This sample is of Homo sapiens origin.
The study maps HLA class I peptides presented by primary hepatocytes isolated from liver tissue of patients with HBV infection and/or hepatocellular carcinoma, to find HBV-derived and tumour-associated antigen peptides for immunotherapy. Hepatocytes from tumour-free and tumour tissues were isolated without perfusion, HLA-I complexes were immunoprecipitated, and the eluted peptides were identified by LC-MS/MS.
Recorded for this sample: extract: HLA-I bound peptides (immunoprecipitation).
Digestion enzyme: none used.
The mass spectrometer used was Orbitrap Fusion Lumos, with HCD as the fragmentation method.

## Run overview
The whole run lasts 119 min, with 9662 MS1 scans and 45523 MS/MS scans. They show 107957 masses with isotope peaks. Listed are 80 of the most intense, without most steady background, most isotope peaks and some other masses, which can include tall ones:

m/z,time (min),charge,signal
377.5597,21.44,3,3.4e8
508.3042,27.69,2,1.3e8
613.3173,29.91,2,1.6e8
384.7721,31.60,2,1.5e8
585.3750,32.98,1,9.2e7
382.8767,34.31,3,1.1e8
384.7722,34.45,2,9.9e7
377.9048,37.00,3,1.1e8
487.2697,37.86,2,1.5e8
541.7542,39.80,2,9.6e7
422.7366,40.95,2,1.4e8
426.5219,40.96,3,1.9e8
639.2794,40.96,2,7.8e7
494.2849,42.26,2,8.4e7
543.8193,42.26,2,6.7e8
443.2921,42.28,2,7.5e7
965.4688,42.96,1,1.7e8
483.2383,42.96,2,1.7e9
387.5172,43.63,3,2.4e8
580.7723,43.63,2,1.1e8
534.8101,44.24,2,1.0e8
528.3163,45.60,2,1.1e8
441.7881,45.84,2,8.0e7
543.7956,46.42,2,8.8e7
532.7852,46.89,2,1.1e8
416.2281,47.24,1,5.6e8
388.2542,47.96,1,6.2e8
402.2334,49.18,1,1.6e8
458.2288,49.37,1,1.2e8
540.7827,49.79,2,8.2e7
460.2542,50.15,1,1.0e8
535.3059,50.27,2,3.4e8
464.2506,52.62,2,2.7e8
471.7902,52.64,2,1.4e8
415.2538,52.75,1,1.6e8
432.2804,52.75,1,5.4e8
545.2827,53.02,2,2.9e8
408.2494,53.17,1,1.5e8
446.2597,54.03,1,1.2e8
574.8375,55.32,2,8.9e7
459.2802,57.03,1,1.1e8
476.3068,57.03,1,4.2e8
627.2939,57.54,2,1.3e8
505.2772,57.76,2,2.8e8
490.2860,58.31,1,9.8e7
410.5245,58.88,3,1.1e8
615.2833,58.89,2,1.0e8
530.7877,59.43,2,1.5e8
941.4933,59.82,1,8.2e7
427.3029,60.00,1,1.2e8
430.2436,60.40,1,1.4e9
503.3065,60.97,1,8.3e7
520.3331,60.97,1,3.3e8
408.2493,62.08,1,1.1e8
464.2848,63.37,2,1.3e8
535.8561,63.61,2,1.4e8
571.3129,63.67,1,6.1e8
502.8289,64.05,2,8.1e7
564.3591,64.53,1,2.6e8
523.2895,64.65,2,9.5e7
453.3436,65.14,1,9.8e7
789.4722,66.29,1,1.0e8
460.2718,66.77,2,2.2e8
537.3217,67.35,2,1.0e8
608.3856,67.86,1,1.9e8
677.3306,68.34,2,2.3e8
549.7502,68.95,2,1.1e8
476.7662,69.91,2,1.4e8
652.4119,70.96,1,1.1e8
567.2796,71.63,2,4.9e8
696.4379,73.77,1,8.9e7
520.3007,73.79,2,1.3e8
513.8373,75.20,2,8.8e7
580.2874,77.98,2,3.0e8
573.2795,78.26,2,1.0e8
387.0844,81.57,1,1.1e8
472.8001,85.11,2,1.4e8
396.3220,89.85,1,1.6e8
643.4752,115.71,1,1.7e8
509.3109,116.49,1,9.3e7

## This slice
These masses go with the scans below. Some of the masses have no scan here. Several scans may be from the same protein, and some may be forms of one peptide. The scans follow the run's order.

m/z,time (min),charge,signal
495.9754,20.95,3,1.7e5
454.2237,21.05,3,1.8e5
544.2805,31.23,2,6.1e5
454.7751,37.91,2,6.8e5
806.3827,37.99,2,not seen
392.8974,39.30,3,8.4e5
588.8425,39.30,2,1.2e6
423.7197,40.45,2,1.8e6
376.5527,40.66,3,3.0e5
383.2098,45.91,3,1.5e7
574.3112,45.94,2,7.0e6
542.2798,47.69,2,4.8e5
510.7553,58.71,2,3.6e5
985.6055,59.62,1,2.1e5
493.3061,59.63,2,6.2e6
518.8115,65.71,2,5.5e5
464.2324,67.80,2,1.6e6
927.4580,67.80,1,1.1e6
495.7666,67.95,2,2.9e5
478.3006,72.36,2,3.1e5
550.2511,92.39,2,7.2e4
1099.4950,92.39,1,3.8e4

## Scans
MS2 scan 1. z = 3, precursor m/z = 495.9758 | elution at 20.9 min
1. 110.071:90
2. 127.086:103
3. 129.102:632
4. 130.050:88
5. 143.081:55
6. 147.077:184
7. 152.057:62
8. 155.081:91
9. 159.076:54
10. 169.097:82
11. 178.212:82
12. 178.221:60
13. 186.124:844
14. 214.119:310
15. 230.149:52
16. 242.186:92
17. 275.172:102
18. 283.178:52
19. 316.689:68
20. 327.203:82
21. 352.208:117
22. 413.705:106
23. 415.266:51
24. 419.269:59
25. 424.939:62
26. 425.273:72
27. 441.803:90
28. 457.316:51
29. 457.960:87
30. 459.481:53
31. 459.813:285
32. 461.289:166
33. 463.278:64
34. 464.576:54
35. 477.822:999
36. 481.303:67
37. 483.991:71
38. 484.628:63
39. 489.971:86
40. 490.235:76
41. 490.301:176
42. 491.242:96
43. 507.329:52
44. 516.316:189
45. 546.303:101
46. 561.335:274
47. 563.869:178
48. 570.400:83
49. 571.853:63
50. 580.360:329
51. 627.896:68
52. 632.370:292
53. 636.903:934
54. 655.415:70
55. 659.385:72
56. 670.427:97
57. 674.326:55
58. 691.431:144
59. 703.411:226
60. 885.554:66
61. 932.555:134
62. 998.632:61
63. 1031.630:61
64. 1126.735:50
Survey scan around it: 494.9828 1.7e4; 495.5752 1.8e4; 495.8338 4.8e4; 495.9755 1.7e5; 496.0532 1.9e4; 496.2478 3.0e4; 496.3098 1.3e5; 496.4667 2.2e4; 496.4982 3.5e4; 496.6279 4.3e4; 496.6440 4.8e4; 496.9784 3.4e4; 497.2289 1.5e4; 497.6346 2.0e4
Best candidate: NVLKVTKAAGTKKQ
Probability correct: 99%
Protein: Small ribosomal subunit protein uS17 (RPS11, P62280)
Peak identities:
1. 110.071:90 "none"
2. 127.086:103 "none"
3. 129.102:632 "none"
4. 130.050:88 "y1-NH3"
5. 143.081:55 "internal AA"
6. 147.077:184 "y1"
7. 152.057:62 "none"
8. 155.081:91 "none"
9. 159.076:54 "internal GT"
10. 169.097:82 "none"
11. 178.212:82 "none"
12. 178.221:60 "none"
13. 186.124:844 "a2"
14. 214.119:310 "b2"
15. 230.149:52 "internal TK"
16. 242.186:92 "internal LK"
17. 275.172:102 "y2"
18. 283.178:52 "none"
19. 316.689:68 "y6++"
20. 327.203:82 "b3"
21. 352.208:117 "y7++"
22. 413.705:106 "none"
23. 415.266:51 "internal GTKK"
24. 419.269:59 "b8-NH3++"
25. 424.939:62 "y12+++"
26. 425.273:72 "y12+++ isotope"
27. 441.803:90 "none"
28. 457.316:51 "internal KVTK"
29. 457.960:87 "y13+++"
30. 459.481:53 "none"
31. 459.813:285 "none"
32. 461.289:166 "none"
33. 463.278:64 "none"
34. 464.576:54 "none"
35. 477.822:999 "none"
36. 481.303:67 "none"
37. 483.991:71 "none"
38. 484.628:63 "none"
39. 489.971:86 "precursor-H2O+++"
40. 490.235:76 "none"
41. 490.301:176 "precursor-NH3+++"
42. 491.242:96 "none"
43. 507.329:52 "none"
44. 516.316:189 "y10++"
45. 546.303:101 "none"
46. 561.335:274 "y5"
47. 563.869:178 "none"
48. 570.400:83 "none"
49. 571.853:63 "y11-NH3++"
50. 580.360:329 "y11++"
51. 627.896:68 "y12-H2O++"
52. 632.370:292 "y6"
53. 636.903:934 "y12++"
54. 655.415:70 "b6"
55. 659.385:72 "none"
56. 670.427:97 "b13++"
57. 674.326:55 "none"
58. 691.431:144 "none"
59. 703.411:226 "y7"
60. 885.554:66 "none"
61. 932.555:134 "y9"
62. 998.632:61 "none"
63. 1031.630:61 "y10"
64. 1126.735:50 "none"

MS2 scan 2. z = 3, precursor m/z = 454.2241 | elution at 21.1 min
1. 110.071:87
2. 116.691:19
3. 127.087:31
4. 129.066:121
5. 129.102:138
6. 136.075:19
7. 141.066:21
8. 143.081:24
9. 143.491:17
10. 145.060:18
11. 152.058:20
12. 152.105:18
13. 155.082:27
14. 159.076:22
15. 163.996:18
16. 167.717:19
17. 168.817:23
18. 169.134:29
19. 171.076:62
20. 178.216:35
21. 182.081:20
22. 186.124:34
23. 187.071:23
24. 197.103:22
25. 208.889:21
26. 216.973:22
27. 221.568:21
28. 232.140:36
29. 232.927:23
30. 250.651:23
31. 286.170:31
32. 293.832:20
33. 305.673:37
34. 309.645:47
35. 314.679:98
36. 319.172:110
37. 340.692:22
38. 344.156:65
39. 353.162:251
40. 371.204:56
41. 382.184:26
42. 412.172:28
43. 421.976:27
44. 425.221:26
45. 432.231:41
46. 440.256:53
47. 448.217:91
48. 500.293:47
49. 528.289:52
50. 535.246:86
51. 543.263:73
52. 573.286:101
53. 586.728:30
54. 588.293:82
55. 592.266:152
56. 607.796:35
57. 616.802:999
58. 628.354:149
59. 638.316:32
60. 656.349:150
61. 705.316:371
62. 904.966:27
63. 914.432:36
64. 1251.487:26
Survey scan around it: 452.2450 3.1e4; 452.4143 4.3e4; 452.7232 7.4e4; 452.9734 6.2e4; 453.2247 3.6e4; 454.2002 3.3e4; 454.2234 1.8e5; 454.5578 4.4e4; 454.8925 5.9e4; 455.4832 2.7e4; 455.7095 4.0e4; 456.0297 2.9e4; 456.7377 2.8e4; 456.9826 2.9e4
Best candidate: none found

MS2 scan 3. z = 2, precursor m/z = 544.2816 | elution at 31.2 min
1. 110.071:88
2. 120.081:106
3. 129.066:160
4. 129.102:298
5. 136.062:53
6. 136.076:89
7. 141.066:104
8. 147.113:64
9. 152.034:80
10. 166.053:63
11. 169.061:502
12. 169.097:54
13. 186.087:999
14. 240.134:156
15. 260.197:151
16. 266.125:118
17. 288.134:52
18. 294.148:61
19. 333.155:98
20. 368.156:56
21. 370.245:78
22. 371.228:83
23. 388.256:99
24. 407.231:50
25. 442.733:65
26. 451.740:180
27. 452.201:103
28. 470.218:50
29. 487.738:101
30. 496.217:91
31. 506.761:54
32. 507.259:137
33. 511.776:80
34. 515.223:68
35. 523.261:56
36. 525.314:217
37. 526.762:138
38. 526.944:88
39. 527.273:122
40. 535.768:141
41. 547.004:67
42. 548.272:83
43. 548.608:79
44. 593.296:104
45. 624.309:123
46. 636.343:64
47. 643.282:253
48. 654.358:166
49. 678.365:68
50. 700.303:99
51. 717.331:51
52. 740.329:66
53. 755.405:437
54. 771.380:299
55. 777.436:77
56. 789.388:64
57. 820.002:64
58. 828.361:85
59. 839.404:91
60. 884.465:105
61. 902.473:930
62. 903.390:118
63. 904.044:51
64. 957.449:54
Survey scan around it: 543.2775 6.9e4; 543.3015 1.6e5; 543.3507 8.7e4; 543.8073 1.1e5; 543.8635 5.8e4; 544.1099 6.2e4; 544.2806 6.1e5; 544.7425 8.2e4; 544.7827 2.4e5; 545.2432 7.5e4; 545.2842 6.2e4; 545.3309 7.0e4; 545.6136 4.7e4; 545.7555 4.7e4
Best candidate: GQFTEHQKI
Probability correct: 99%
Protein: Zinc finger protein 540 (ZNF540, Q8NDQ6)
Peak identities:
1. 110.071:88 "imm. H"
2. 120.081:106 "imm. F"
3. 129.066:160 "none"
4. 129.102:298 "none"
5. 136.062:53 "none"
6. 136.076:89 "none"
7. 141.066:104 "none"
8. 147.113:64 "none"
9. 152.034:80 "none"
10. 166.053:63 "none"
11. 169.061:502 "b2-NH3"
12. 169.097:54 "none"
13. 186.087:999 "b2"
14. 240.134:156 "none"
15. 260.197:151 "y2"
16. 266.125:118 "internal HQ"
17. 288.134:52 "none"
18. 294.148:61 "none"
19. 333.155:98 "b3"
20. 368.156:56 "internal TEH"
21. 370.245:78 "y3-H2O"
22. 371.228:83 "y3-NH3"
23. 388.256:99 "y3"
24. 407.231:50 "none"
25. 442.733:65 "y7-H2O++"
26. 451.740:180 "y7++"
27. 452.201:103 "none"
28. 470.218:50 "b8-NH3++"
29. 487.738:101 "none"
30. 496.217:91 "internal TEHQ"
31. 506.761:54 "y8-H2O++"
32. 507.259:137 "y8-NH3++"
33. 511.776:80 "none"
34. 515.223:68 "internal FTEH"
35. 523.261:56 "internal EHQK"
36. 525.314:217 "y4"
37. 526.762:138 "none"
38. 526.944:88 "none"
39. 527.273:122 "none"
40. 535.768:141 "precursor-NH3++"
41. 547.004:67 "none"
42. 548.272:83 "none"
43. 548.608:79 "none"
44. 593.296:104 "none"
45. 624.309:123 "none"
46. 636.343:64 "y5-H2O"
47. 643.282:253 "none"
48. 654.358:166 "y5"
49. 678.365:68 "none"
50. 700.303:99 "b6"
51. 717.331:51 "none"
52. 740.329:66 "none"
53. 755.405:437 "y6"
54. 771.380:299 "none"
55. 777.436:77 "none"
56. 789.388:64 "none"
57. 820.002:64 "none"
58. 828.361:85 "b7"
59. 839.404:91 "none"
60. 884.465:105 "y7-H2O"
61. 902.473:930 "y7"
62. 903.390:118 "none"
63. 904.044:51 "none"
64. 957.449:54 "none"

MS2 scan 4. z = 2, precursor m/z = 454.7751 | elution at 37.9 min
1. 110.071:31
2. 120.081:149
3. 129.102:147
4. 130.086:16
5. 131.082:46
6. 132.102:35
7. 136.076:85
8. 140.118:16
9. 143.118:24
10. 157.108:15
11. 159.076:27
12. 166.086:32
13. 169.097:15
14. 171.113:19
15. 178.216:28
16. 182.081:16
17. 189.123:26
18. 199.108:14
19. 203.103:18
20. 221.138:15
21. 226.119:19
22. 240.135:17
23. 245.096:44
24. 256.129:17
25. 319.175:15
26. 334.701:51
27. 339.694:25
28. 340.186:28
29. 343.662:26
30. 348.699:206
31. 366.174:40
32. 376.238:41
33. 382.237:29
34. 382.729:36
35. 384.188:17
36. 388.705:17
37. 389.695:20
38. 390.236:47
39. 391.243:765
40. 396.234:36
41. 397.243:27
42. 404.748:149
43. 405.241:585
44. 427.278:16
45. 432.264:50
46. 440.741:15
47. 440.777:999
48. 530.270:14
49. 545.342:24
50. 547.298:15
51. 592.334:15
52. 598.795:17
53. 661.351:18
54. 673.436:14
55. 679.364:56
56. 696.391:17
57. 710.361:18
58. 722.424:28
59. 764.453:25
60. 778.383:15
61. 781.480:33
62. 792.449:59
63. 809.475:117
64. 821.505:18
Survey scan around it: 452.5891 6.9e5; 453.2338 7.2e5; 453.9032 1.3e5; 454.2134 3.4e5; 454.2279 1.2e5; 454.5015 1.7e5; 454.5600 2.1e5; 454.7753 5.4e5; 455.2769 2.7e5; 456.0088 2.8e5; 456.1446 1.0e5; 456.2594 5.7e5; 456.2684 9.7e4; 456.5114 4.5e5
Best candidate: no confident match

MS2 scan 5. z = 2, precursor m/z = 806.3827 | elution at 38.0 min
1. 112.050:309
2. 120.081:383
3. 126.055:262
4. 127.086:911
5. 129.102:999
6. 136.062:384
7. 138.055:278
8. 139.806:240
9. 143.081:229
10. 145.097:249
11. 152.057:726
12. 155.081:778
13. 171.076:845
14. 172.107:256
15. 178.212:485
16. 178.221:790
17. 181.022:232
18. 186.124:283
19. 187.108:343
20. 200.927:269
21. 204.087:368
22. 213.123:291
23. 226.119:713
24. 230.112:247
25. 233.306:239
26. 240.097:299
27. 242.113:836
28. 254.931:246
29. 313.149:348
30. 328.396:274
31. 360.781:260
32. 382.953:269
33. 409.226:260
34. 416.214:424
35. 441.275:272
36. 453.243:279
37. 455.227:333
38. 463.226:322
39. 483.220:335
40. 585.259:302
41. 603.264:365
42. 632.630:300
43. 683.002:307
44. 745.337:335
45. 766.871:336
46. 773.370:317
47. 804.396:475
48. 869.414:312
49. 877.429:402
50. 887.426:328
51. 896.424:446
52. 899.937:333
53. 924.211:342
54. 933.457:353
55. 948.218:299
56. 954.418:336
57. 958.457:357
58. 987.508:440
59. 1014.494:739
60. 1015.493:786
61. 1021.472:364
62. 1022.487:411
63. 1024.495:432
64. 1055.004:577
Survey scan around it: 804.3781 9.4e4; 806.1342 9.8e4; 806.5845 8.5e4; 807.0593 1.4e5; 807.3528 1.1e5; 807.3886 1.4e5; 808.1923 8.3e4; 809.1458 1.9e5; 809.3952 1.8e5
Best candidate: not identified

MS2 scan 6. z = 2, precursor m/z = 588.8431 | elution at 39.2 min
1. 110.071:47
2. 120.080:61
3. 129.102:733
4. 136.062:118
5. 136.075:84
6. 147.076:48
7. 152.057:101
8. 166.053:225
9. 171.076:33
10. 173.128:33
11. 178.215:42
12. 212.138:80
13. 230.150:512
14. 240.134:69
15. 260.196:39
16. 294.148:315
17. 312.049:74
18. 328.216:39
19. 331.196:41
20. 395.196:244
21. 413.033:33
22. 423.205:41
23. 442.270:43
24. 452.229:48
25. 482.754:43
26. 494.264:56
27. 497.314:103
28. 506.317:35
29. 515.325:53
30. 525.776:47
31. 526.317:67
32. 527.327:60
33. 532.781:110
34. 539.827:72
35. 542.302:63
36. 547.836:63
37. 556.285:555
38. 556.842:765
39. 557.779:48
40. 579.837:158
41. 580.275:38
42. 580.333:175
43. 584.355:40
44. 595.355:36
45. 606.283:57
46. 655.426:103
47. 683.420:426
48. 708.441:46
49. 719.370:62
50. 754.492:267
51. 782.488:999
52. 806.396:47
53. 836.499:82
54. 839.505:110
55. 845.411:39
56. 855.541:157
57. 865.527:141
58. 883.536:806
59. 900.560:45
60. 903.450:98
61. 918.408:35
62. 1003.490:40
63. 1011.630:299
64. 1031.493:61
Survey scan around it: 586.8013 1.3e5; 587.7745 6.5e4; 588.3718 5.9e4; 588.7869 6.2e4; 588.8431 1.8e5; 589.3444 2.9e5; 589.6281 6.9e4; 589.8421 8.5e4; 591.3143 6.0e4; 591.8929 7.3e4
Best candidate: GRILSGVVTKM[Oxidation]
Probability correct: 98%
Protein: Small ribosomal subunit protein uS17 (RPS11, P62280)
Peak identities:
1. 110.071:47 "none"
2. 120.080:61 "none"
3. 129.102:733 "none"
4. 136.062:118 "none"
5. 136.075:84 "none"
6. 147.076:48 "none"
7. 152.057:101 "none"
8. 166.053:225 "y1"
9. 171.076:33 "none"
10. 173.128:33 "none"
11. 178.215:42 "none"
12. 212.138:80 "none"
13. 230.150:512 "y2-CH4SO"
14. 240.134:69 "none"
15. 260.196:39 "none"
16. 294.148:315 "y2"
17. 312.049:74 "none"
18. 328.216:39 "none"
19. 331.196:41 "y3-CH4SO"
20. 395.196:244 "y3"
21. 413.033:33 "none"
22. 423.205:41 "none"
23. 442.270:43 "b9++"
24. 452.229:48 "none"
25. 482.754:43 "none"
26. 494.264:56 "y4"
27. 497.314:103 "b10-H2O++"
28. 506.317:35 "b10++"
29. 515.325:53 "none"
30. 525.776:47 "none"
31. 526.317:67 "none"
32. 527.327:60 "b5"
33. 532.781:110 "none"
34. 539.827:72 "none"
35. 542.302:63 "none"
36. 547.836:63 "none"
37. 556.285:555 "none"
38. 556.842:765 "precursor-CH4SO++"
39. 557.779:48 "none"
40. 579.837:158 "precursor-H2O++"
41. 580.275:38 "none"
42. 580.333:175 "precursor-NH3++"
43. 584.355:40 "b6"
44. 595.355:36 "none"
45. 606.283:57 "none"
46. 655.426:103 "a7"
47. 683.420:426 "b7"
48. 708.441:46 "none"
49. 719.370:62 "y7-H2O"
50. 754.492:267 "a8"
51. 782.488:999 "b8"
52. 806.396:47 "none"
53. 836.499:82 "none"
54. 839.505:110 "none"
55. 845.411:39 "none"
56. 855.541:157 "a9"
57. 865.527:141 "b9-H2O"
58. 883.536:806 "b9"
59. 900.560:45 "none"
60. 903.450:98 "none"
61. 918.408:35 "none"
62. 1003.490:40 "none"
63. 1011.630:299 "b10"
64. 1031.493:61 "none"

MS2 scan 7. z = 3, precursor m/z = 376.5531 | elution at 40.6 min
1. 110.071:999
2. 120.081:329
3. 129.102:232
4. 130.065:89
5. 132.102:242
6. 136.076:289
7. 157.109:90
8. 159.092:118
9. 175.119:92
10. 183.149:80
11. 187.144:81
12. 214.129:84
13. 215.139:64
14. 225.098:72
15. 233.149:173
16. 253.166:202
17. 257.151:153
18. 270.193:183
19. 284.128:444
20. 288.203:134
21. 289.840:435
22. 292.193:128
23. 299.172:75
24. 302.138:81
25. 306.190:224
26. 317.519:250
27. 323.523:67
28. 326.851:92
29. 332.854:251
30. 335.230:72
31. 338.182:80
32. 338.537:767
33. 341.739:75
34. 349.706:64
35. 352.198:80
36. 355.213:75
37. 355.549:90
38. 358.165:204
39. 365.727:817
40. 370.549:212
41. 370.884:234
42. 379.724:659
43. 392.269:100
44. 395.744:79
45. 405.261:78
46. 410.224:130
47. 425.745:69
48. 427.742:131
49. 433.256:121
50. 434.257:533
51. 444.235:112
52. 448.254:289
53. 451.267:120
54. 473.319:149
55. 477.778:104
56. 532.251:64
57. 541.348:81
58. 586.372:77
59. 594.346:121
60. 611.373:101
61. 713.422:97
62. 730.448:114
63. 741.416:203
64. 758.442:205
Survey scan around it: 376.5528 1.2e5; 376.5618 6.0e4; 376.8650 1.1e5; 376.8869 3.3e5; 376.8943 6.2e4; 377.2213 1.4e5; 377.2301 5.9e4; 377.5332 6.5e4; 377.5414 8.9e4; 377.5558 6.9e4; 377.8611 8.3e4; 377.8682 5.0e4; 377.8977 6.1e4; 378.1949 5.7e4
Best candidate: RRNLAFHTL
Probability correct: 99%
Protein: Armadillo-like helical domain-containing protein 3 (ARMH3, Q5T2E6)
Peak identities:
1. 110.071:999 "imm. H"
2. 120.081:329 "imm. F"
3. 129.102:232 "none"
4. 130.065:89 "none"
5. 132.102:242 "y1"
6. 136.076:289 "none"
7. 157.109:90 "b2++"
8. 159.092:118 "none"
9. 175.119:92 "none"
10. 183.149:80 "none"
11. 187.144:81 "none"
12. 214.129:84 "b3++"
13. 215.139:64 "y2-H2O"
14. 225.098:72 "none"
15. 233.149:173 "y2"
16. 253.166:202 "none"
17. 257.151:153 "none"
18. 270.193:183 "none"
19. 284.128:444 "none"
20. 288.203:134 "none"
21. 289.840:435 "none"
22. 292.193:128 "none"
23. 299.172:75 "internal NLA"
24. 302.138:81 "none"
25. 306.190:224 "b5++"
26. 317.519:250 "none"
27. 323.523:67 "none"
28. 326.851:92 "none"
29. 332.854:251 "none"
30. 335.230:72 "none"
31. 338.182:80 "none"
32. 338.537:767 "none"
33. 341.739:75 "none"
34. 349.706:64 "none"
35. 352.198:80 "y3-H2O"
36. 355.213:75 "none"
37. 355.549:90 "none"
38. 358.165:204 "none"
39. 365.727:817 "none"
40. 370.549:212 "precursor-H2O+++"
41. 370.884:234 "precursor-H2O+++ isotope"
42. 379.724:659 "b6++"
43. 392.269:100 "none"
44. 395.744:79 "none"
45. 405.261:78 "none"
46. 410.224:130 "b3-NH3"
47. 425.745:69 "none"
48. 427.742:131 "none"
49. 433.256:121 "none"
50. 434.257:533 "none"
51. 444.235:112 "none"
52. 448.254:289 "b7++"
53. 451.267:120 "none"
54. 473.319:149 "none"
55. 477.778:104 "none"
56. 532.251:64 "none"
57. 541.348:81 "none"
58. 586.372:77 "none"
59. 594.346:121 "b5-NH3"
60. 611.373:101 "b5"
61. 713.422:97 "none"
62. 730.448:114 "a6"
63. 741.416:203 "b6-NH3"
64. 758.442:205 "b6"

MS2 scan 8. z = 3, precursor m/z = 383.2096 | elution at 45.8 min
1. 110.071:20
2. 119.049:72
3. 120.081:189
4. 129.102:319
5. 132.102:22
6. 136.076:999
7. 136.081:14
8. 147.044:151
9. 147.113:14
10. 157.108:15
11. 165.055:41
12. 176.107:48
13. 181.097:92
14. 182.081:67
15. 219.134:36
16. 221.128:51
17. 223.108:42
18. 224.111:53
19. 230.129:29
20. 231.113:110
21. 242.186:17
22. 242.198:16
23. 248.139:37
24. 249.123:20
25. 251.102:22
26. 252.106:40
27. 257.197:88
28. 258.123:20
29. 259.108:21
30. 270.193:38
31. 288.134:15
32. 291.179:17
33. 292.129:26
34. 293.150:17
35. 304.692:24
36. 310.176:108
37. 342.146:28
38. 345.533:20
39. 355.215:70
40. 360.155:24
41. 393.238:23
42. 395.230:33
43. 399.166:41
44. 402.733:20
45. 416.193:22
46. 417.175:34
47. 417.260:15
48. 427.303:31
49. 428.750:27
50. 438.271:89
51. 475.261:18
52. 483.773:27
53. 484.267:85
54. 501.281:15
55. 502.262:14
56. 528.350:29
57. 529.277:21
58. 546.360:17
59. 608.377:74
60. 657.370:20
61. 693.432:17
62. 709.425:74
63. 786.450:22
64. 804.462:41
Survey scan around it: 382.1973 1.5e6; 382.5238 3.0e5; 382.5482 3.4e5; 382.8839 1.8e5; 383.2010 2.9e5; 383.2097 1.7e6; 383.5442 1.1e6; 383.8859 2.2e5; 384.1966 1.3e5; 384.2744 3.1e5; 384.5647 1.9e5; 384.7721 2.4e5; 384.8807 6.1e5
Best candidate: YQFTGIKKY
Probability correct: 99%
Protein: ATP synthase F(0) complex subunit k, mitochondrial (ATP5MK, Q96IX5)
Peak identities:
1. 110.071:20 "none"
2. 119.049:72 "none"
3. 120.081:189 "imm. F"
4. 129.102:319 "none"
5. 132.102:22 "none"
6. 136.076:999 "imm. Y"
7. 136.081:14 "none"
8. 147.044:151 "none"
9. 147.113:14 "none"
10. 157.108:15 "none"
11. 165.055:41 "none"
12. 176.107:48 "none"
13. 181.097:92 "none"
14. 182.081:67 "y1"
15. 219.134:36 "none"
16. 221.128:51 "internal FT-CO"
17. 223.108:42 "none"
18. 224.111:53 "none"
19. 230.129:29 "none"
20. 231.113:110 "internal FT-H2O"
21. 242.186:17 "internal IK"
22. 242.198:16 "none"
23. 248.139:37 "none"
24. 249.123:20 "internal FT"
25. 251.102:22 "none"
26. 252.106:40 "none"
27. 257.197:88 "internal KK"
28. 258.123:20 "none"
29. 259.108:21 "none"
30. 270.193:38 "none"
31. 288.134:15 "none"
32. 291.179:17 "none"
33. 292.129:26 "b2"
34. 293.150:17 "y2-NH3"
35. 304.692:24 "y5++"
36. 310.176:108 "y2"
37. 342.146:28 "none"
38. 345.533:20 "none"
39. 355.215:70 "y6++"
40. 360.155:24 "none"
41. 393.238:23 "none"
42. 395.230:33 "none"
43. 399.166:41 "none"
44. 402.733:20 "none"
45. 416.193:22 "none"
46. 417.175:34 "none"
47. 417.260:15 "none"
48. 427.303:31 "internal GIKK"
49. 428.750:27 "y7++"
50. 438.271:89 "y3"
51. 475.261:18 "b8-NH3++"
52. 483.773:27 "b8++"
53. 484.267:85 "y8-NH3++"
54. 501.281:15 "none"
55. 502.262:14 "none"
56. 528.350:29 "none"
57. 529.277:21 "none"
58. 546.360:17 "none"
59. 608.377:74 "y5"
60. 657.370:20 "none"
61. 693.432:17 "none"
62. 709.425:74 "y6"
63. 786.450:22 "none"
64. 804.462:41 "none"

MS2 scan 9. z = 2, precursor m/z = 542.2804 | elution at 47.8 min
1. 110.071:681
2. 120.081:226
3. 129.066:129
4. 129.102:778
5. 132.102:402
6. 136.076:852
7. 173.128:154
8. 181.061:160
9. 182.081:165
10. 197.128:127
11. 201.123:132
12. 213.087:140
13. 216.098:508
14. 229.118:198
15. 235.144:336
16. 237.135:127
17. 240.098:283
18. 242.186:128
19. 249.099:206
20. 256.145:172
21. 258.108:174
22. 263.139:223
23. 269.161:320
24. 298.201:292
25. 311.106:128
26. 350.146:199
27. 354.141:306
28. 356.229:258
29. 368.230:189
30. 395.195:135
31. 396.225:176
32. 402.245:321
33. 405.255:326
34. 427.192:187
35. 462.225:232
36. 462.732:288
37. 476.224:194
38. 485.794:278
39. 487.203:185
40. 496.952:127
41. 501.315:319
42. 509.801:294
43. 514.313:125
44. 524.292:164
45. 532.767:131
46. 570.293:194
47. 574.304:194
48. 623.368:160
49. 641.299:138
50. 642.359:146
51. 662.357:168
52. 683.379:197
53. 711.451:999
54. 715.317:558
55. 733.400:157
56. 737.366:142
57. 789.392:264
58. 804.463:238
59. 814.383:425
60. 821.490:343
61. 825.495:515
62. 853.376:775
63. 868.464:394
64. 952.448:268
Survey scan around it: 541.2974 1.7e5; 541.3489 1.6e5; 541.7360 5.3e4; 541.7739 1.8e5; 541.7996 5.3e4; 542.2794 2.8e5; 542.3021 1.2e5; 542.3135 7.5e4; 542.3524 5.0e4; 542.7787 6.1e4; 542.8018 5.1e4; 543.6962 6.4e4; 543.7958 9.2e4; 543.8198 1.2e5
Best candidate: SQGQIKM[Oxidation]YI
Probability correct: 99%
Protein: Protein ARMCX6 (ARMCX6, Q7L4S7)
Peak identities:
1. 110.071:681 "none"
2. 120.081:226 "none"
3. 129.066:129 "none"
4. 129.102:778 "none"
5. 132.102:402 "y1"
6. 136.076:852 "imm. Y"
7. 173.128:154 "none"
8. 181.061:160 "none"
9. 182.081:165 "none"
10. 197.128:127 "none"
11. 201.123:132 "none"
12. 213.087:140 "none"
13. 216.098:508 "b2"
14. 229.118:198 "none"
15. 235.144:336 "none"
16. 237.135:127 "none"
17. 240.098:283 "none"
18. 242.186:128 "none"
19. 249.099:206 "none"
20. 256.145:172 "none"
21. 258.108:174 "none"
22. 263.139:223 "none"
23. 269.161:320 "none"
24. 298.201:292 "none"
25. 311.106:128 "none"
26. 350.146:199 "none"
27. 354.141:306 "none"
28. 356.229:258 "none"
29. 368.230:189 "none"
30. 395.195:135 "b7++"
31. 396.225:176 "none"
32. 402.245:321 "none"
33. 405.255:326 "none"
34. 427.192:187 "none"
35. 462.225:232 "none"
36. 462.732:288 "none"
37. 476.224:194 "none"
38. 485.794:278 "none"
39. 487.203:185 "none"
40. 496.952:127 "none"
41. 501.315:319 "none"
42. 509.801:294 "none"
43. 514.313:125 "none"
44. 524.292:164 "none"
45. 532.767:131 "none"
46. 570.293:194 "y4"
47. 574.304:194 "none"
48. 623.368:160 "none"
49. 641.299:138 "none"
50. 642.359:146 "b6"
51. 662.357:168 "none"
52. 683.379:197 "y5"
53. 711.451:999 "none"
54. 715.317:558 "none"
55. 733.400:157 "none"
56. 737.366:142 "none"
57. 789.392:264 "b7"
58. 804.463:238 "y7-CH4SO"
59. 814.383:425 "none"
60. 821.490:343 "none"
61. 825.495:515 "none"
62. 853.376:775 "none"
63. 868.464:394 "y7"
64. 952.448:268 "b8"

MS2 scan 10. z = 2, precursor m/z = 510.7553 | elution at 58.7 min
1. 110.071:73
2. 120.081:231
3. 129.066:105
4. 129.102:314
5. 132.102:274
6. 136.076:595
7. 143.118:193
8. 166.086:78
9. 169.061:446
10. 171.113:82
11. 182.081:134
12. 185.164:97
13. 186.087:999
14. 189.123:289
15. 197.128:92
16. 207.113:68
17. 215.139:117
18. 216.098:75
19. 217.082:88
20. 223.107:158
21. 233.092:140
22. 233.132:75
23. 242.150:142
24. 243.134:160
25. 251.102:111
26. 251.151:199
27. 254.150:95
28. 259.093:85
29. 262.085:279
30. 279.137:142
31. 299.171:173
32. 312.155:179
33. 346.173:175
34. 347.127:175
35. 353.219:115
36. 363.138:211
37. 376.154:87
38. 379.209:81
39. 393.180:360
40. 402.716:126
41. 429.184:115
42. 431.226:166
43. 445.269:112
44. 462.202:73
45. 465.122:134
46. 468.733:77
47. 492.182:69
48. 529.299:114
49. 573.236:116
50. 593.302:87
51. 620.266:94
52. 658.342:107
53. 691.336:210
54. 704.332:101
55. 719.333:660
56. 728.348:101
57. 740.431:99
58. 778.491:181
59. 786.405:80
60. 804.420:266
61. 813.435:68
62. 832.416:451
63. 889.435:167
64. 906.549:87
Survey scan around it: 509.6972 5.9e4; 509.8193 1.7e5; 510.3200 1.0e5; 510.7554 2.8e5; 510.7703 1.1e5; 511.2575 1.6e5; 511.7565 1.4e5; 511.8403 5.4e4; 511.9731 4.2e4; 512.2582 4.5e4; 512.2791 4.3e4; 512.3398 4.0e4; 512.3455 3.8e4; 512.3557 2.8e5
Best candidate: GQIESINM[Oxidation]I
Probability correct: 99%
Protein: SR-related and CTD-associated factor 8 (SCAF8, Q9UPN6)
Peak identities:
1. 110.071:73 "none"
2. 120.081:231 "none"
3. 129.066:105 "none"
4. 129.102:314 "none"
5. 132.102:274 "y1"
6. 136.076:595 "none"
7. 143.118:193 "none"
8. 166.086:78 "none"
9. 169.061:446 "b2-NH3"
10. 171.113:82 "none"
11. 182.081:134 "none"
12. 185.164:97 "none"
13. 186.087:999 "b2"
14. 189.123:289 "none"
15. 197.128:92 "none"
16. 207.113:68 "none"
17. 215.139:117 "y2-CH4SO"
18. 216.098:75 "none"
19. 217.082:88 "none"
20. 223.107:158 "none"
21. 233.092:140 "none"
22. 233.132:75 "none"
23. 242.150:142 "none"
24. 243.134:160 "none"
25. 251.102:111 "none"
26. 251.151:199 "none"
27. 254.150:95 "none"
28. 259.093:85 "none"
29. 262.085:279 "none"
30. 279.137:142 "y2"
31. 299.171:173 "b3"
32. 312.155:179 "none"
33. 346.173:175 "none"
34. 347.127:175 "none"
35. 353.219:115 "none"
36. 363.138:211 "none"
37. 376.154:87 "y3-NH3"
38. 379.209:81 "none"
39. 393.180:360 "y3"
40. 402.716:126 "none"
41. 429.184:115 "none"
42. 431.226:166 "none"
43. 445.269:112 "none"
44. 462.202:73 "internal SINM[Oxidation]"
45. 465.122:134 "none"
46. 468.733:77 "none"
47. 492.182:69 "none"
48. 529.299:114 "y5-CH4SO"
49. 573.236:116 "none"
50. 593.302:87 "y5"
51. 620.266:94 "none"
52. 658.342:107 "y6-CH4SO"
53. 691.336:210 "none"
54. 704.332:101 "y6-H2O"
55. 719.333:660 "none"
56. 728.348:101 "none"
57. 740.431:99 "none"
58. 778.491:181 "none"
59. 786.405:80 "none"
60. 804.420:266 "none"
61. 813.435:68 "none"
62. 832.416:451 "none"
63. 889.435:167 "none"
64. 906.549:87 "none"

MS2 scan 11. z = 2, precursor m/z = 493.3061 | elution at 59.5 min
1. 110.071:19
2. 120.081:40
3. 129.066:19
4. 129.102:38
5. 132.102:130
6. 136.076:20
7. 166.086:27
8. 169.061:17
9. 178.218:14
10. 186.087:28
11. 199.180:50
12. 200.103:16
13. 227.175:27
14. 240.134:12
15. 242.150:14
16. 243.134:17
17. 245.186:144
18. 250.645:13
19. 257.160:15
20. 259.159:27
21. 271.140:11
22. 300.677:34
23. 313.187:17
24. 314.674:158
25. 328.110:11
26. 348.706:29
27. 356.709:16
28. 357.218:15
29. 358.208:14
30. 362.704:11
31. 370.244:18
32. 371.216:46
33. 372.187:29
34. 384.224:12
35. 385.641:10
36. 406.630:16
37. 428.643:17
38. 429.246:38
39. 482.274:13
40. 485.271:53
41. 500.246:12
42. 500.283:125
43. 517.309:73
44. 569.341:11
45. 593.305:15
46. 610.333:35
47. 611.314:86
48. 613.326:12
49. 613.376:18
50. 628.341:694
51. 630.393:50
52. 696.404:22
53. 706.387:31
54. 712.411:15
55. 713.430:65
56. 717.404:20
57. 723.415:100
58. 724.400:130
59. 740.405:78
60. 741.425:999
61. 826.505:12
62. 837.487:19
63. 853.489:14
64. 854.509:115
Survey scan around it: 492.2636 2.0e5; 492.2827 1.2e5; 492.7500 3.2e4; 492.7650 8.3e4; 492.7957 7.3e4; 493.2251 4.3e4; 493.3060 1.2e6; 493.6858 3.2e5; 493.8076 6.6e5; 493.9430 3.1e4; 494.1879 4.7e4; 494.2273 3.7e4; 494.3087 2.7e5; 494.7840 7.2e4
Best candidate: KQTAAQLIL
Probability correct: 99%
Protein: Core histone macro-H2A.1 (MACROH2A1, O75367)
Peak identities:
1. 110.071:19 "none"
2. 120.081:40 "none"
3. 129.066:19 "none"
4. 129.102:38 "none"
5. 132.102:130 "y1"
6. 136.076:20 "none"
7. 166.086:27 "none"
8. 169.061:17 "none"
9. 178.218:14 "none"
10. 186.087:28 "none"
11. 199.180:50 "none"
12. 200.103:16 "internal AQ"
13. 227.175:27 "y2-H2O"
14. 240.134:12 "b2-NH3"
15. 242.150:14 "internal QL"
16. 243.134:17 "none"
17. 245.186:144 "y2"
18. 250.645:13 "b5++"
19. 257.160:15 "b2"
20. 259.159:27 "none"
21. 271.140:11 "internal AAQ"
22. 300.677:34 "none"
23. 313.187:17 "internal AQL"
24. 314.674:158 "b6++"
25. 328.110:11 "none"
26. 348.706:29 "none"
27. 356.709:16 "none"
28. 357.218:15 "none"
29. 358.208:14 "b3"
30. 362.704:11 "b7-NH3++"
31. 370.244:18 "none"
32. 371.216:46 "b7++"
33. 372.187:29 "internal QTAA"
34. 384.224:12 "internal AAQL"
35. 385.641:10 "none"
36. 406.630:16 "none"
37. 428.643:17 "none"
38. 429.246:38 "b4"
39. 482.274:13 "b5-H2O"
40. 485.271:53 "none"
41. 500.246:12 "none"
42. 500.283:125 "b5"
43. 517.309:73 "none"
44. 569.341:11 "none"
45. 593.305:15 "none"
46. 610.333:35 "b6-H2O"
47. 611.314:86 "b6-NH3"
48. 613.326:12 "none"
49. 613.376:18 "none"
50. 628.341:694 "b6"
51. 630.393:50 "none"
52. 696.404:22 "none"
53. 706.387:31 "none"
54. 712.411:15 "none"
55. 713.430:65 "a7"
56. 717.404:20 "none"
57. 723.415:100 "b7-H2O"
58. 724.400:130 "b7-NH3"
59. 740.405:78 "none"
60. 741.425:999 "b7"
61. 826.505:12 "none"
62. 837.487:19 "b8-NH3"
63. 853.489:14 "none"
64. 854.509:115 "b8"

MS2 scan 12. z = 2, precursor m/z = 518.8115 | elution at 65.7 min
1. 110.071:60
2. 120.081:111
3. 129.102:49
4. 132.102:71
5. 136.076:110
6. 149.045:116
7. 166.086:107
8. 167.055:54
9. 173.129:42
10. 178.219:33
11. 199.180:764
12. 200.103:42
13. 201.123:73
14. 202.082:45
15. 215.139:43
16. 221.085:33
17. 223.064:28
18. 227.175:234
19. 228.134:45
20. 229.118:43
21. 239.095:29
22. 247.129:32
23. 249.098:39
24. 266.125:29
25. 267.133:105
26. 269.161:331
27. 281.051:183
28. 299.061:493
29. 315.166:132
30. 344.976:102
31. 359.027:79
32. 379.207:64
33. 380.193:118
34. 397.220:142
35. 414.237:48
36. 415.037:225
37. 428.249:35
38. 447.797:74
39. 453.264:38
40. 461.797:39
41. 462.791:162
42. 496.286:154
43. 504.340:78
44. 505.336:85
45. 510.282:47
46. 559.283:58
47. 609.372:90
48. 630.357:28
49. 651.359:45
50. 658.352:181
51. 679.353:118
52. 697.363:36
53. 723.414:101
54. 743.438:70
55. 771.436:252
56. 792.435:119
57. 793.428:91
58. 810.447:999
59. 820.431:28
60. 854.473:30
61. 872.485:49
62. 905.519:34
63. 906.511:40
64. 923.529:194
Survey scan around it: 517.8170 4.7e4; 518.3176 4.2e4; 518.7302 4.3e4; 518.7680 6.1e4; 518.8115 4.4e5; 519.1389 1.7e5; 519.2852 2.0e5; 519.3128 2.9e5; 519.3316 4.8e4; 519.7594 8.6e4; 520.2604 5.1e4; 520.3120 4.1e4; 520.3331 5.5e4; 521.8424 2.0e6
Best candidate: ILSNLVQHI
Probability correct: 99%
Protein: Receptor-transporting protein 4 (RTP4, Q96DX8)
Peak identities:
1. 110.071:60 "imm. H"
2. 120.081:111 "none"
3. 129.102:49 "none"
4. 132.102:71 "y1"
5. 136.076:110 "none"
6. 149.045:116 "none"
7. 166.086:107 "none"
8. 167.055:54 "none"
9. 173.129:42 "internal LS-CO"
10. 178.219:33 "none"
11. 199.180:764 "a2"
12. 200.103:42 "none"
13. 201.123:73 "internal LS"
14. 202.082:45 "internal SN"
15. 215.139:43 "none"
16. 221.085:33 "none"
17. 223.064:28 "none"
18. 227.175:234 "b2"
19. 228.134:45 "internal NL"
20. 229.118:43 "none"
21. 239.095:29 "none"
22. 247.129:32 "none"
23. 249.098:39 "none"
24. 266.125:29 "internal QH"
25. 267.133:105 "none"
26. 269.161:331 "y2"
27. 281.051:183 "none"
28. 299.061:493 "none"
29. 315.166:132 "internal LSN"
30. 344.976:102 "none"
31. 359.027:79 "none"
32. 379.207:64 "y3-H2O"
33. 380.193:118 "y3-NH3"
34. 397.220:142 "y3"
35. 414.237:48 "internal SNLV"
36. 415.037:225 "none"
37. 428.249:35 "b4"
38. 447.797:74 "none"
39. 453.264:38 "b8++"
40. 461.797:39 "none"
41. 462.791:162 "none"
42. 496.286:154 "y4"
43. 504.340:78 "none"
44. 505.336:85 "none"
45. 510.282:47 "none"
46. 559.283:58 "none"
47. 609.372:90 "y5"
48. 630.357:28 "none"
49. 651.359:45 "none"
50. 658.352:181 "none"
51. 679.353:118 "none"
52. 697.363:36 "none"
53. 723.414:101 "y6"
54. 743.438:70 "none"
55. 771.436:252 "none"
56. 792.435:119 "y7-H2O"
57. 793.428:91 "none"
58. 810.447:999 "y7"
59. 820.431:28 "none"
60. 854.473:30 "none"
61. 872.485:49 "none"
62. 905.519:34 "b8"
63. 906.511:40 "y8-NH3"
64. 923.529:194 "y8"

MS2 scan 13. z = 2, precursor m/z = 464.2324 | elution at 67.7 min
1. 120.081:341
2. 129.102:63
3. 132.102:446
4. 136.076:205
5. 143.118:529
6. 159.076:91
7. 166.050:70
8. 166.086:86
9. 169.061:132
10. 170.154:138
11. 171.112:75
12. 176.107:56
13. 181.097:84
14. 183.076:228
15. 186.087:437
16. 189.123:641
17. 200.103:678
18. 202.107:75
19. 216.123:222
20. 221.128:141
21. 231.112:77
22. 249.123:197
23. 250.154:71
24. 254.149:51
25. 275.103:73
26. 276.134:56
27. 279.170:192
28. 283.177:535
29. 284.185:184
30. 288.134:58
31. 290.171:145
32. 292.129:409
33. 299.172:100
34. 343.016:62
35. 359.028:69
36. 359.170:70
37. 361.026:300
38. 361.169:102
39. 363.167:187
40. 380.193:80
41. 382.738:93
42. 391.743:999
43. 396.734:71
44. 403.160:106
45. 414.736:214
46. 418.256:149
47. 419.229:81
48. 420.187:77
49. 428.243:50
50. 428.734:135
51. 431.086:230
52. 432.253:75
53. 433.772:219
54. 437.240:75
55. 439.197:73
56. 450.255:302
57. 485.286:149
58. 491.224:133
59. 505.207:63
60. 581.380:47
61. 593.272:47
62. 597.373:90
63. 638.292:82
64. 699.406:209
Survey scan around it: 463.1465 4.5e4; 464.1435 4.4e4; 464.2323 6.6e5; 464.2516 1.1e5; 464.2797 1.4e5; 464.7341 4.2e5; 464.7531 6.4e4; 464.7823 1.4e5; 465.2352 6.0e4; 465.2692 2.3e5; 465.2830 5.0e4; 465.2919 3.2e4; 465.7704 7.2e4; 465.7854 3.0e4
Best candidate: AQYQFTGI
Probability correct: 99%
Protein: ATP synthase F(0) complex subunit k, mitochondrial (ATP5MK, Q96IX5)
Peak identities:
1. 120.081:341 "imm. F"
2. 129.102:63 "none"
3. 132.102:446 "y1"
4. 136.076:205 "imm. Y"
5. 143.118:529 "none"
6. 159.076:91 "none"
7. 166.050:70 "none"
8. 166.086:86 "none"
9. 169.061:132 "none"
10. 170.154:138 "none"
11. 171.112:75 "y2-H2O"
12. 176.107:56 "none"
13. 181.097:84 "none"
14. 183.076:228 "b2-NH3"
15. 186.087:437 "none"
16. 189.123:641 "y2"
17. 200.103:678 "b2"
18. 202.107:75 "none"
19. 216.123:222 "none"
20. 221.128:141 "none"
21. 231.112:77 "none"
22. 249.123:197 "none"
23. 250.154:71 "none"
24. 254.149:51 "none"
25. 275.103:73 "none"
26. 276.134:56 "none"
27. 279.170:192 "none"
28. 283.177:535 "none"
29. 284.185:184 "none"
30. 288.134:58 "none"
31. 290.171:145 "y3"
32. 292.129:409 "none"
33. 299.172:100 "none"
34. 343.016:62 "none"
35. 359.028:69 "none"
36. 359.170:70 "none"
37. 361.026:300 "none"
38. 361.169:102 "none"
39. 363.167:187 "b3"
40. 380.193:80 "none"
41. 382.738:93 "none"
42. 391.743:999 "none"
43. 396.734:71 "none"
44. 403.160:106 "none"
45. 414.736:214 "none"
46. 418.256:149 "none"
47. 419.229:81 "y4-H2O"
48. 420.187:77 "internal QYQ"
49. 428.243:50 "none"
50. 428.734:135 "none"
51. 431.086:230 "none"
52. 432.253:75 "none"
53. 433.772:219 "none"
54. 437.240:75 "y4"
55. 439.197:73 "internal YQF"
56. 450.255:302 "none"
57. 485.286:149 "none"
58. 491.224:133 "b4"
59. 505.207:63 "none"
60. 581.380:47 "none"
61. 593.272:47 "none"
62. 597.373:90 "none"
63. 638.292:82 "b5"
64. 699.406:209 "none"

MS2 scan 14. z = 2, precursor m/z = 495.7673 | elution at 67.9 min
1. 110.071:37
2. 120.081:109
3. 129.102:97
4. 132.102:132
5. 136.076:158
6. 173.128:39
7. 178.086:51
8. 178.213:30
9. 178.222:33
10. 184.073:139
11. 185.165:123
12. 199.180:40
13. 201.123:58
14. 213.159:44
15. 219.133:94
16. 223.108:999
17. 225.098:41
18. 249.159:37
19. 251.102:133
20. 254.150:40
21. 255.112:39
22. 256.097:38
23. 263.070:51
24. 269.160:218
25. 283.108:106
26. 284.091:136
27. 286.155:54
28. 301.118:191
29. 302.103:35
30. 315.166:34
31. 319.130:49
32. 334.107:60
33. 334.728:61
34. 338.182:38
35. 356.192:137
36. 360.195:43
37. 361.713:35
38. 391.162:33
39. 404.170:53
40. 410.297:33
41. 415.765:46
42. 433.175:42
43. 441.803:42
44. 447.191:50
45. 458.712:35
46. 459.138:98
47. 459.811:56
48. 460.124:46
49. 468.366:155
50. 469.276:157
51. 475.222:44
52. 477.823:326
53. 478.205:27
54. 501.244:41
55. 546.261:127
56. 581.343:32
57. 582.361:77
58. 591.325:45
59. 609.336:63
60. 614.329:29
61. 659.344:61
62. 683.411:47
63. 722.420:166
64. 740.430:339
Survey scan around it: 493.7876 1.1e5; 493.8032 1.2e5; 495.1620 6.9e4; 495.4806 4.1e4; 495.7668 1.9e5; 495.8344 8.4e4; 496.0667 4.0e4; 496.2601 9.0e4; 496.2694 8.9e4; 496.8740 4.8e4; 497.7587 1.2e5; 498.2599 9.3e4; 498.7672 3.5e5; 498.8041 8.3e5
Best candidate: SYGTILSHI
Probability correct: 99%
Protein: Serine/threonine-protein kinase ULK4 (ULK4, Q96C45)
Peak identities:
1. 110.071:37 "imm. H"
2. 120.081:109 "none"
3. 129.102:97 "none"
4. 132.102:132 "y1"
5. 136.076:158 "imm. Y"
6. 173.128:39 "internal LS-CO"
7. 178.086:51 "none"
8. 178.213:30 "none"
9. 178.222:33 "none"
10. 184.073:139 "none"
11. 185.165:123 "none"
12. 199.180:40 "none"
13. 201.123:58 "internal LS"
14. 213.159:44 "none"
15. 219.133:94 "none"
16. 223.108:999 "a2"
17. 225.098:41 "internal SH"
18. 249.159:37 "none"
19. 251.102:133 "b2"
20. 254.150:40 "none"
21. 255.112:39 "none"
22. 256.097:38 "none"
23. 263.070:51 "none"
24. 269.160:218 "y2"
25. 283.108:106 "none"
26. 284.091:136 "none"
27. 286.155:54 "none"
28. 301.118:191 "none"
29. 302.103:35 "none"
30. 315.166:34 "none"
31. 319.130:49 "none"
32. 334.107:60 "none"
33. 334.728:61 "none"
34. 338.182:38 "y3-H2O"
35. 356.192:137 "y3"
36. 360.195:43 "none"
37. 361.713:35 "y7-H2O++"
38. 391.162:33 "b4-H2O"
39. 404.170:53 "none"
40. 410.297:33 "none"
41. 415.765:46 "none"
42. 433.175:42 "none"
43. 441.803:42 "none"
44. 447.191:50 "none"
45. 458.712:35 "none"
46. 459.138:98 "none"
47. 459.811:56 "none"
48. 460.124:46 "none"
49. 468.366:155 "none"
50. 469.276:157 "y4"
51. 475.222:44 "none"
52. 477.823:326 "none"
53. 478.205:27 "none"
54. 501.244:41 "none"
55. 546.261:127 "none"
56. 581.343:32 "none"
57. 582.361:77 "y5"
58. 591.325:45 "none"
59. 609.336:63 "none"
60. 614.329:29 "none"
61. 659.344:61 "none"
62. 683.411:47 "y6"
63. 722.420:166 "y7-H2O"
64. 740.430:339 "y7"

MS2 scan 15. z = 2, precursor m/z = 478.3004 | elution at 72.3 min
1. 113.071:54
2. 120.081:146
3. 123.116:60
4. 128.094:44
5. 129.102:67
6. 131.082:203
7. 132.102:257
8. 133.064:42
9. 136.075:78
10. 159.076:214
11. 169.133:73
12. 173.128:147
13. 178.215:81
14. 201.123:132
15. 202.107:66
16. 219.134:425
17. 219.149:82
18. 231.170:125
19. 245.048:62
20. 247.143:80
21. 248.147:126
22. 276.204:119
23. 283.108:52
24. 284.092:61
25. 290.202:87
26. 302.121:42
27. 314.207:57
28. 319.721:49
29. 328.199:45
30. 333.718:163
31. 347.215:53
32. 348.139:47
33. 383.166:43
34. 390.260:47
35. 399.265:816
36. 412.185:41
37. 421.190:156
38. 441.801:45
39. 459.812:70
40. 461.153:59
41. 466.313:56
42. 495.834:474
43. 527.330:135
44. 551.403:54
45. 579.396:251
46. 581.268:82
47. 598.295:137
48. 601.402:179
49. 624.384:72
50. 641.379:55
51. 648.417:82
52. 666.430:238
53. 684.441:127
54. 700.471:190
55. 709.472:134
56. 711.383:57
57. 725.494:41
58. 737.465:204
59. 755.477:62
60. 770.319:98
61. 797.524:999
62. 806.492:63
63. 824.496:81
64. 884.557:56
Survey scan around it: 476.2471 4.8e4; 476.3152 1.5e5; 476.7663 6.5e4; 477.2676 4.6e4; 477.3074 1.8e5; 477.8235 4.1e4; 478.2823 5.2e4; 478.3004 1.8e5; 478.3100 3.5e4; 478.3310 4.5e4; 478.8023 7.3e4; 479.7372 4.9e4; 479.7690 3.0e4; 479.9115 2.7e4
Best candidate: ASPVRLLSL
Probability correct: 99%
Protein: Zinc transporter ZIP3 (SLC39A3, Q9BRY0)
Peak identities:
1. 113.071:54 "none"
2. 120.081:146 "none"
3. 123.116:60 "none"
4. 128.094:44 "none"
5. 129.102:67 "none"
6. 131.082:203 "a2"
7. 132.102:257 "y1"
8. 133.064:42 "none"
9. 136.075:78 "none"
10. 159.076:214 "b2"
11. 169.133:73 "none"
12. 173.128:147 "none"
13. 178.215:81 "none"
14. 201.123:132 "y2-H2O"
15. 202.107:66 "none"
16. 219.134:425 "y2"
17. 219.149:82 "none"
18. 231.170:125 "none"
19. 245.048:62 "none"
20. 247.143:80 "none"
21. 248.147:126 "none"
22. 276.204:119 "none"
23. 283.108:52 "none"
24. 284.092:61 "none"
25. 290.202:87 "none"
26. 302.121:42 "none"
27. 314.207:57 "y3-H2O"
28. 319.721:49 "none"
29. 328.199:45 "none"
30. 333.718:163 "none"
31. 347.215:53 "none"
32. 348.139:47 "none"
33. 383.166:43 "none"
34. 390.260:47 "y7-H2O++"
35. 399.265:816 "y7++"
36. 412.185:41 "none"
37. 421.190:156 "none"
38. 441.801:45 "none"
39. 459.812:70 "none"
40. 461.153:59 "none"
41. 466.313:56 "internal PVRL"
42. 495.834:474 "none"
43. 527.330:135 "none"
44. 551.403:54 "none"
45. 579.396:251 "internal PVRLL"
46. 581.268:82 "none"
47. 598.295:137 "none"
48. 601.402:179 "y5"
49. 624.384:72 "b6"
50. 641.379:55 "none"
51. 648.417:82 "none"
52. 666.430:238 "internal PVRLLS"
53. 684.441:127 "none"
54. 700.471:190 "y6"
55. 709.472:134 "a7"
56. 711.383:57 "none"
57. 725.494:41 "none"
58. 737.465:204 "b7"
59. 755.477:62 "none"
60. 770.319:98 "none"
61. 797.524:999 "y7"
62. 806.492:63 "b8-H2O"
63. 824.496:81 "b8"
64. 884.557:56 "y8"

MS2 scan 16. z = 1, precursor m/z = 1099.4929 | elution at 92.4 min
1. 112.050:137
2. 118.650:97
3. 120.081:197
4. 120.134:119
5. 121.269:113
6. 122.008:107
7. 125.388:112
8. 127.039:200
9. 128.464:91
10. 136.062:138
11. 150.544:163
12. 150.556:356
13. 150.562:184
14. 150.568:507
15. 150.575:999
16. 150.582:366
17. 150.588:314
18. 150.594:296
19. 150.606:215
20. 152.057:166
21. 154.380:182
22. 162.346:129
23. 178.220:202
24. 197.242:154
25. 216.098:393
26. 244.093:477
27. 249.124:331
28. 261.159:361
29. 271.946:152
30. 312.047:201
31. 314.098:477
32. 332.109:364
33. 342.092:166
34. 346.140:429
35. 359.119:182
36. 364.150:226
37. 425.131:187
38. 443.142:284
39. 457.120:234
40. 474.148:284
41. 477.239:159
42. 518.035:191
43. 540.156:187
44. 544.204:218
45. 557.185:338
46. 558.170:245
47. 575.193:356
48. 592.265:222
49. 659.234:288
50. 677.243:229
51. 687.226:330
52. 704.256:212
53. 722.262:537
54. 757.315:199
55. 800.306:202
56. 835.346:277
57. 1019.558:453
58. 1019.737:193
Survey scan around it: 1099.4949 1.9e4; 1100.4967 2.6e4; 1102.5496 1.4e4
Best candidate: NEDDTFLVF
Probability correct: 99%
Protein: Neurolysin, mitochondrial (NLN, Q9BYT8)
Peak identities:
1. 112.050:137 "none"
2. 118.650:97 "none"
3. 120.081:197 "imm. F"
4. 120.134:119 "none"
5. 121.269:113 "none"
6. 122.008:107 "none"
7. 125.388:112 "none"
8. 127.039:200 "none"
9. 128.464:91 "none"
10. 136.062:138 "none"
11. 150.544:163 "none"
12. 150.556:356 "none"
13. 150.562:184 "none"
14. 150.568:507 "none"
15. 150.575:999 "none"
16. 150.582:366 "none"
17. 150.588:314 "none"
18. 150.594:296 "none"
19. 150.606:215 "none"
20. 152.057:166 "none"
21. 154.380:182 "none"
22. 162.346:129 "none"
23. 178.220:202 "none"
24. 197.242:154 "none"
25. 216.098:393 "a2"
26. 244.093:477 "b2"
27. 249.124:331 "none"
28. 261.159:361 "none"
29. 271.946:152 "none"
30. 312.047:201 "none"
31. 314.098:477 "internal DDT-H2O"
32. 332.109:364 "internal DDT"
33. 342.092:166 "none"
34. 346.140:429 "internal DTF-H2O"
35. 359.119:182 "b3"
36. 364.150:226 "internal DTF"
37. 425.131:187 "none"
38. 443.142:284 "none"
39. 457.120:234 "b4-NH3"
40. 474.148:284 "b4"
41. 477.239:159 "none"
42. 518.035:191 "none"
43. 540.156:187 "none"
44. 544.204:218 "none"
45. 557.185:338 "b5-H2O"
46. 558.170:245 "b5-NH3"
47. 575.193:356 "b5"
48. 592.265:222 "none"
49. 659.234:288 "none"
50. 677.243:229 "none"
51. 687.226:330 "none"
52. 704.256:212 "b6-H2O"
53. 722.262:537 "b6"
54. 757.315:199 "none"
55. 800.306:202 "none"
56. 835.346:277 "b7"
57. 1019.558:453 "none"
58. 1019.737:193 "none"

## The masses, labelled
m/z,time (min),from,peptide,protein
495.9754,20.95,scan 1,NVLKVTKAAGTKKQ,RPS11
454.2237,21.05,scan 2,not assigned,-
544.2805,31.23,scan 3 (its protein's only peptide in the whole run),GQFTEHQKI,ZNF540 (rests on one peptide)
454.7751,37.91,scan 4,not assigned,-
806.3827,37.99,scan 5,not assigned,-
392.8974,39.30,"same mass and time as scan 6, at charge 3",GRILSGVVTKM[Oxidation],RPS11
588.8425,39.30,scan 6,GRILSGVVTKM[Oxidation],RPS11
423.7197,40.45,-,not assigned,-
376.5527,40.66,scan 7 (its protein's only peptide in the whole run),RRNLAFHTL,ARMH3 (rests on one peptide)
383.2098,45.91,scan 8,YQFTGIKKY,ATP5MK
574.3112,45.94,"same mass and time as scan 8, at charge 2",YQFTGIKKY,ATP5MK
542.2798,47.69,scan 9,SQGQIKM[Oxidation]YI,ARMCX6
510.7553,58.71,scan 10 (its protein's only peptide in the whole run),GQIESINM[Oxidation]I,SCAF8 (rests on one peptide)
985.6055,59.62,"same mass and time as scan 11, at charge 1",KQTAAQLIL,MACROH2A1
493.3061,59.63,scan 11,KQTAAQLIL,MACROH2A1
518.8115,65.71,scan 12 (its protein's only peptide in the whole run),ILSNLVQHI,RTP4 (rests on one peptide)
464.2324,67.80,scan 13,AQYQFTGI,ATP5MK
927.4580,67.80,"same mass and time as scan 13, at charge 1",AQYQFTGI,ATP5MK
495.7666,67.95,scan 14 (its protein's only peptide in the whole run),SYGTILSHI,ULK4 (rests on one peptide)
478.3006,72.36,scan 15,ASPVRLLSL,SLC39A3
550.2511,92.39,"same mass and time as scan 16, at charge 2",NEDDTFLVF,NLN
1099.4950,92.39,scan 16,NEDDTFLVF,NLN

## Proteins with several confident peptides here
- Scans 1 and 6: 2 peptides of Small ribosomal subunit protein uS17 (RPS11, P62280). These scans cover residues 70-80 and 141-154 of its 158 residues.
- Scans 8 and 13: 2 peptides of ATP synthase F(0) complex subunit k, mitochondrial (ATP5MK, Q96IX5). These scans cover residues 8-18 of its 58 residues.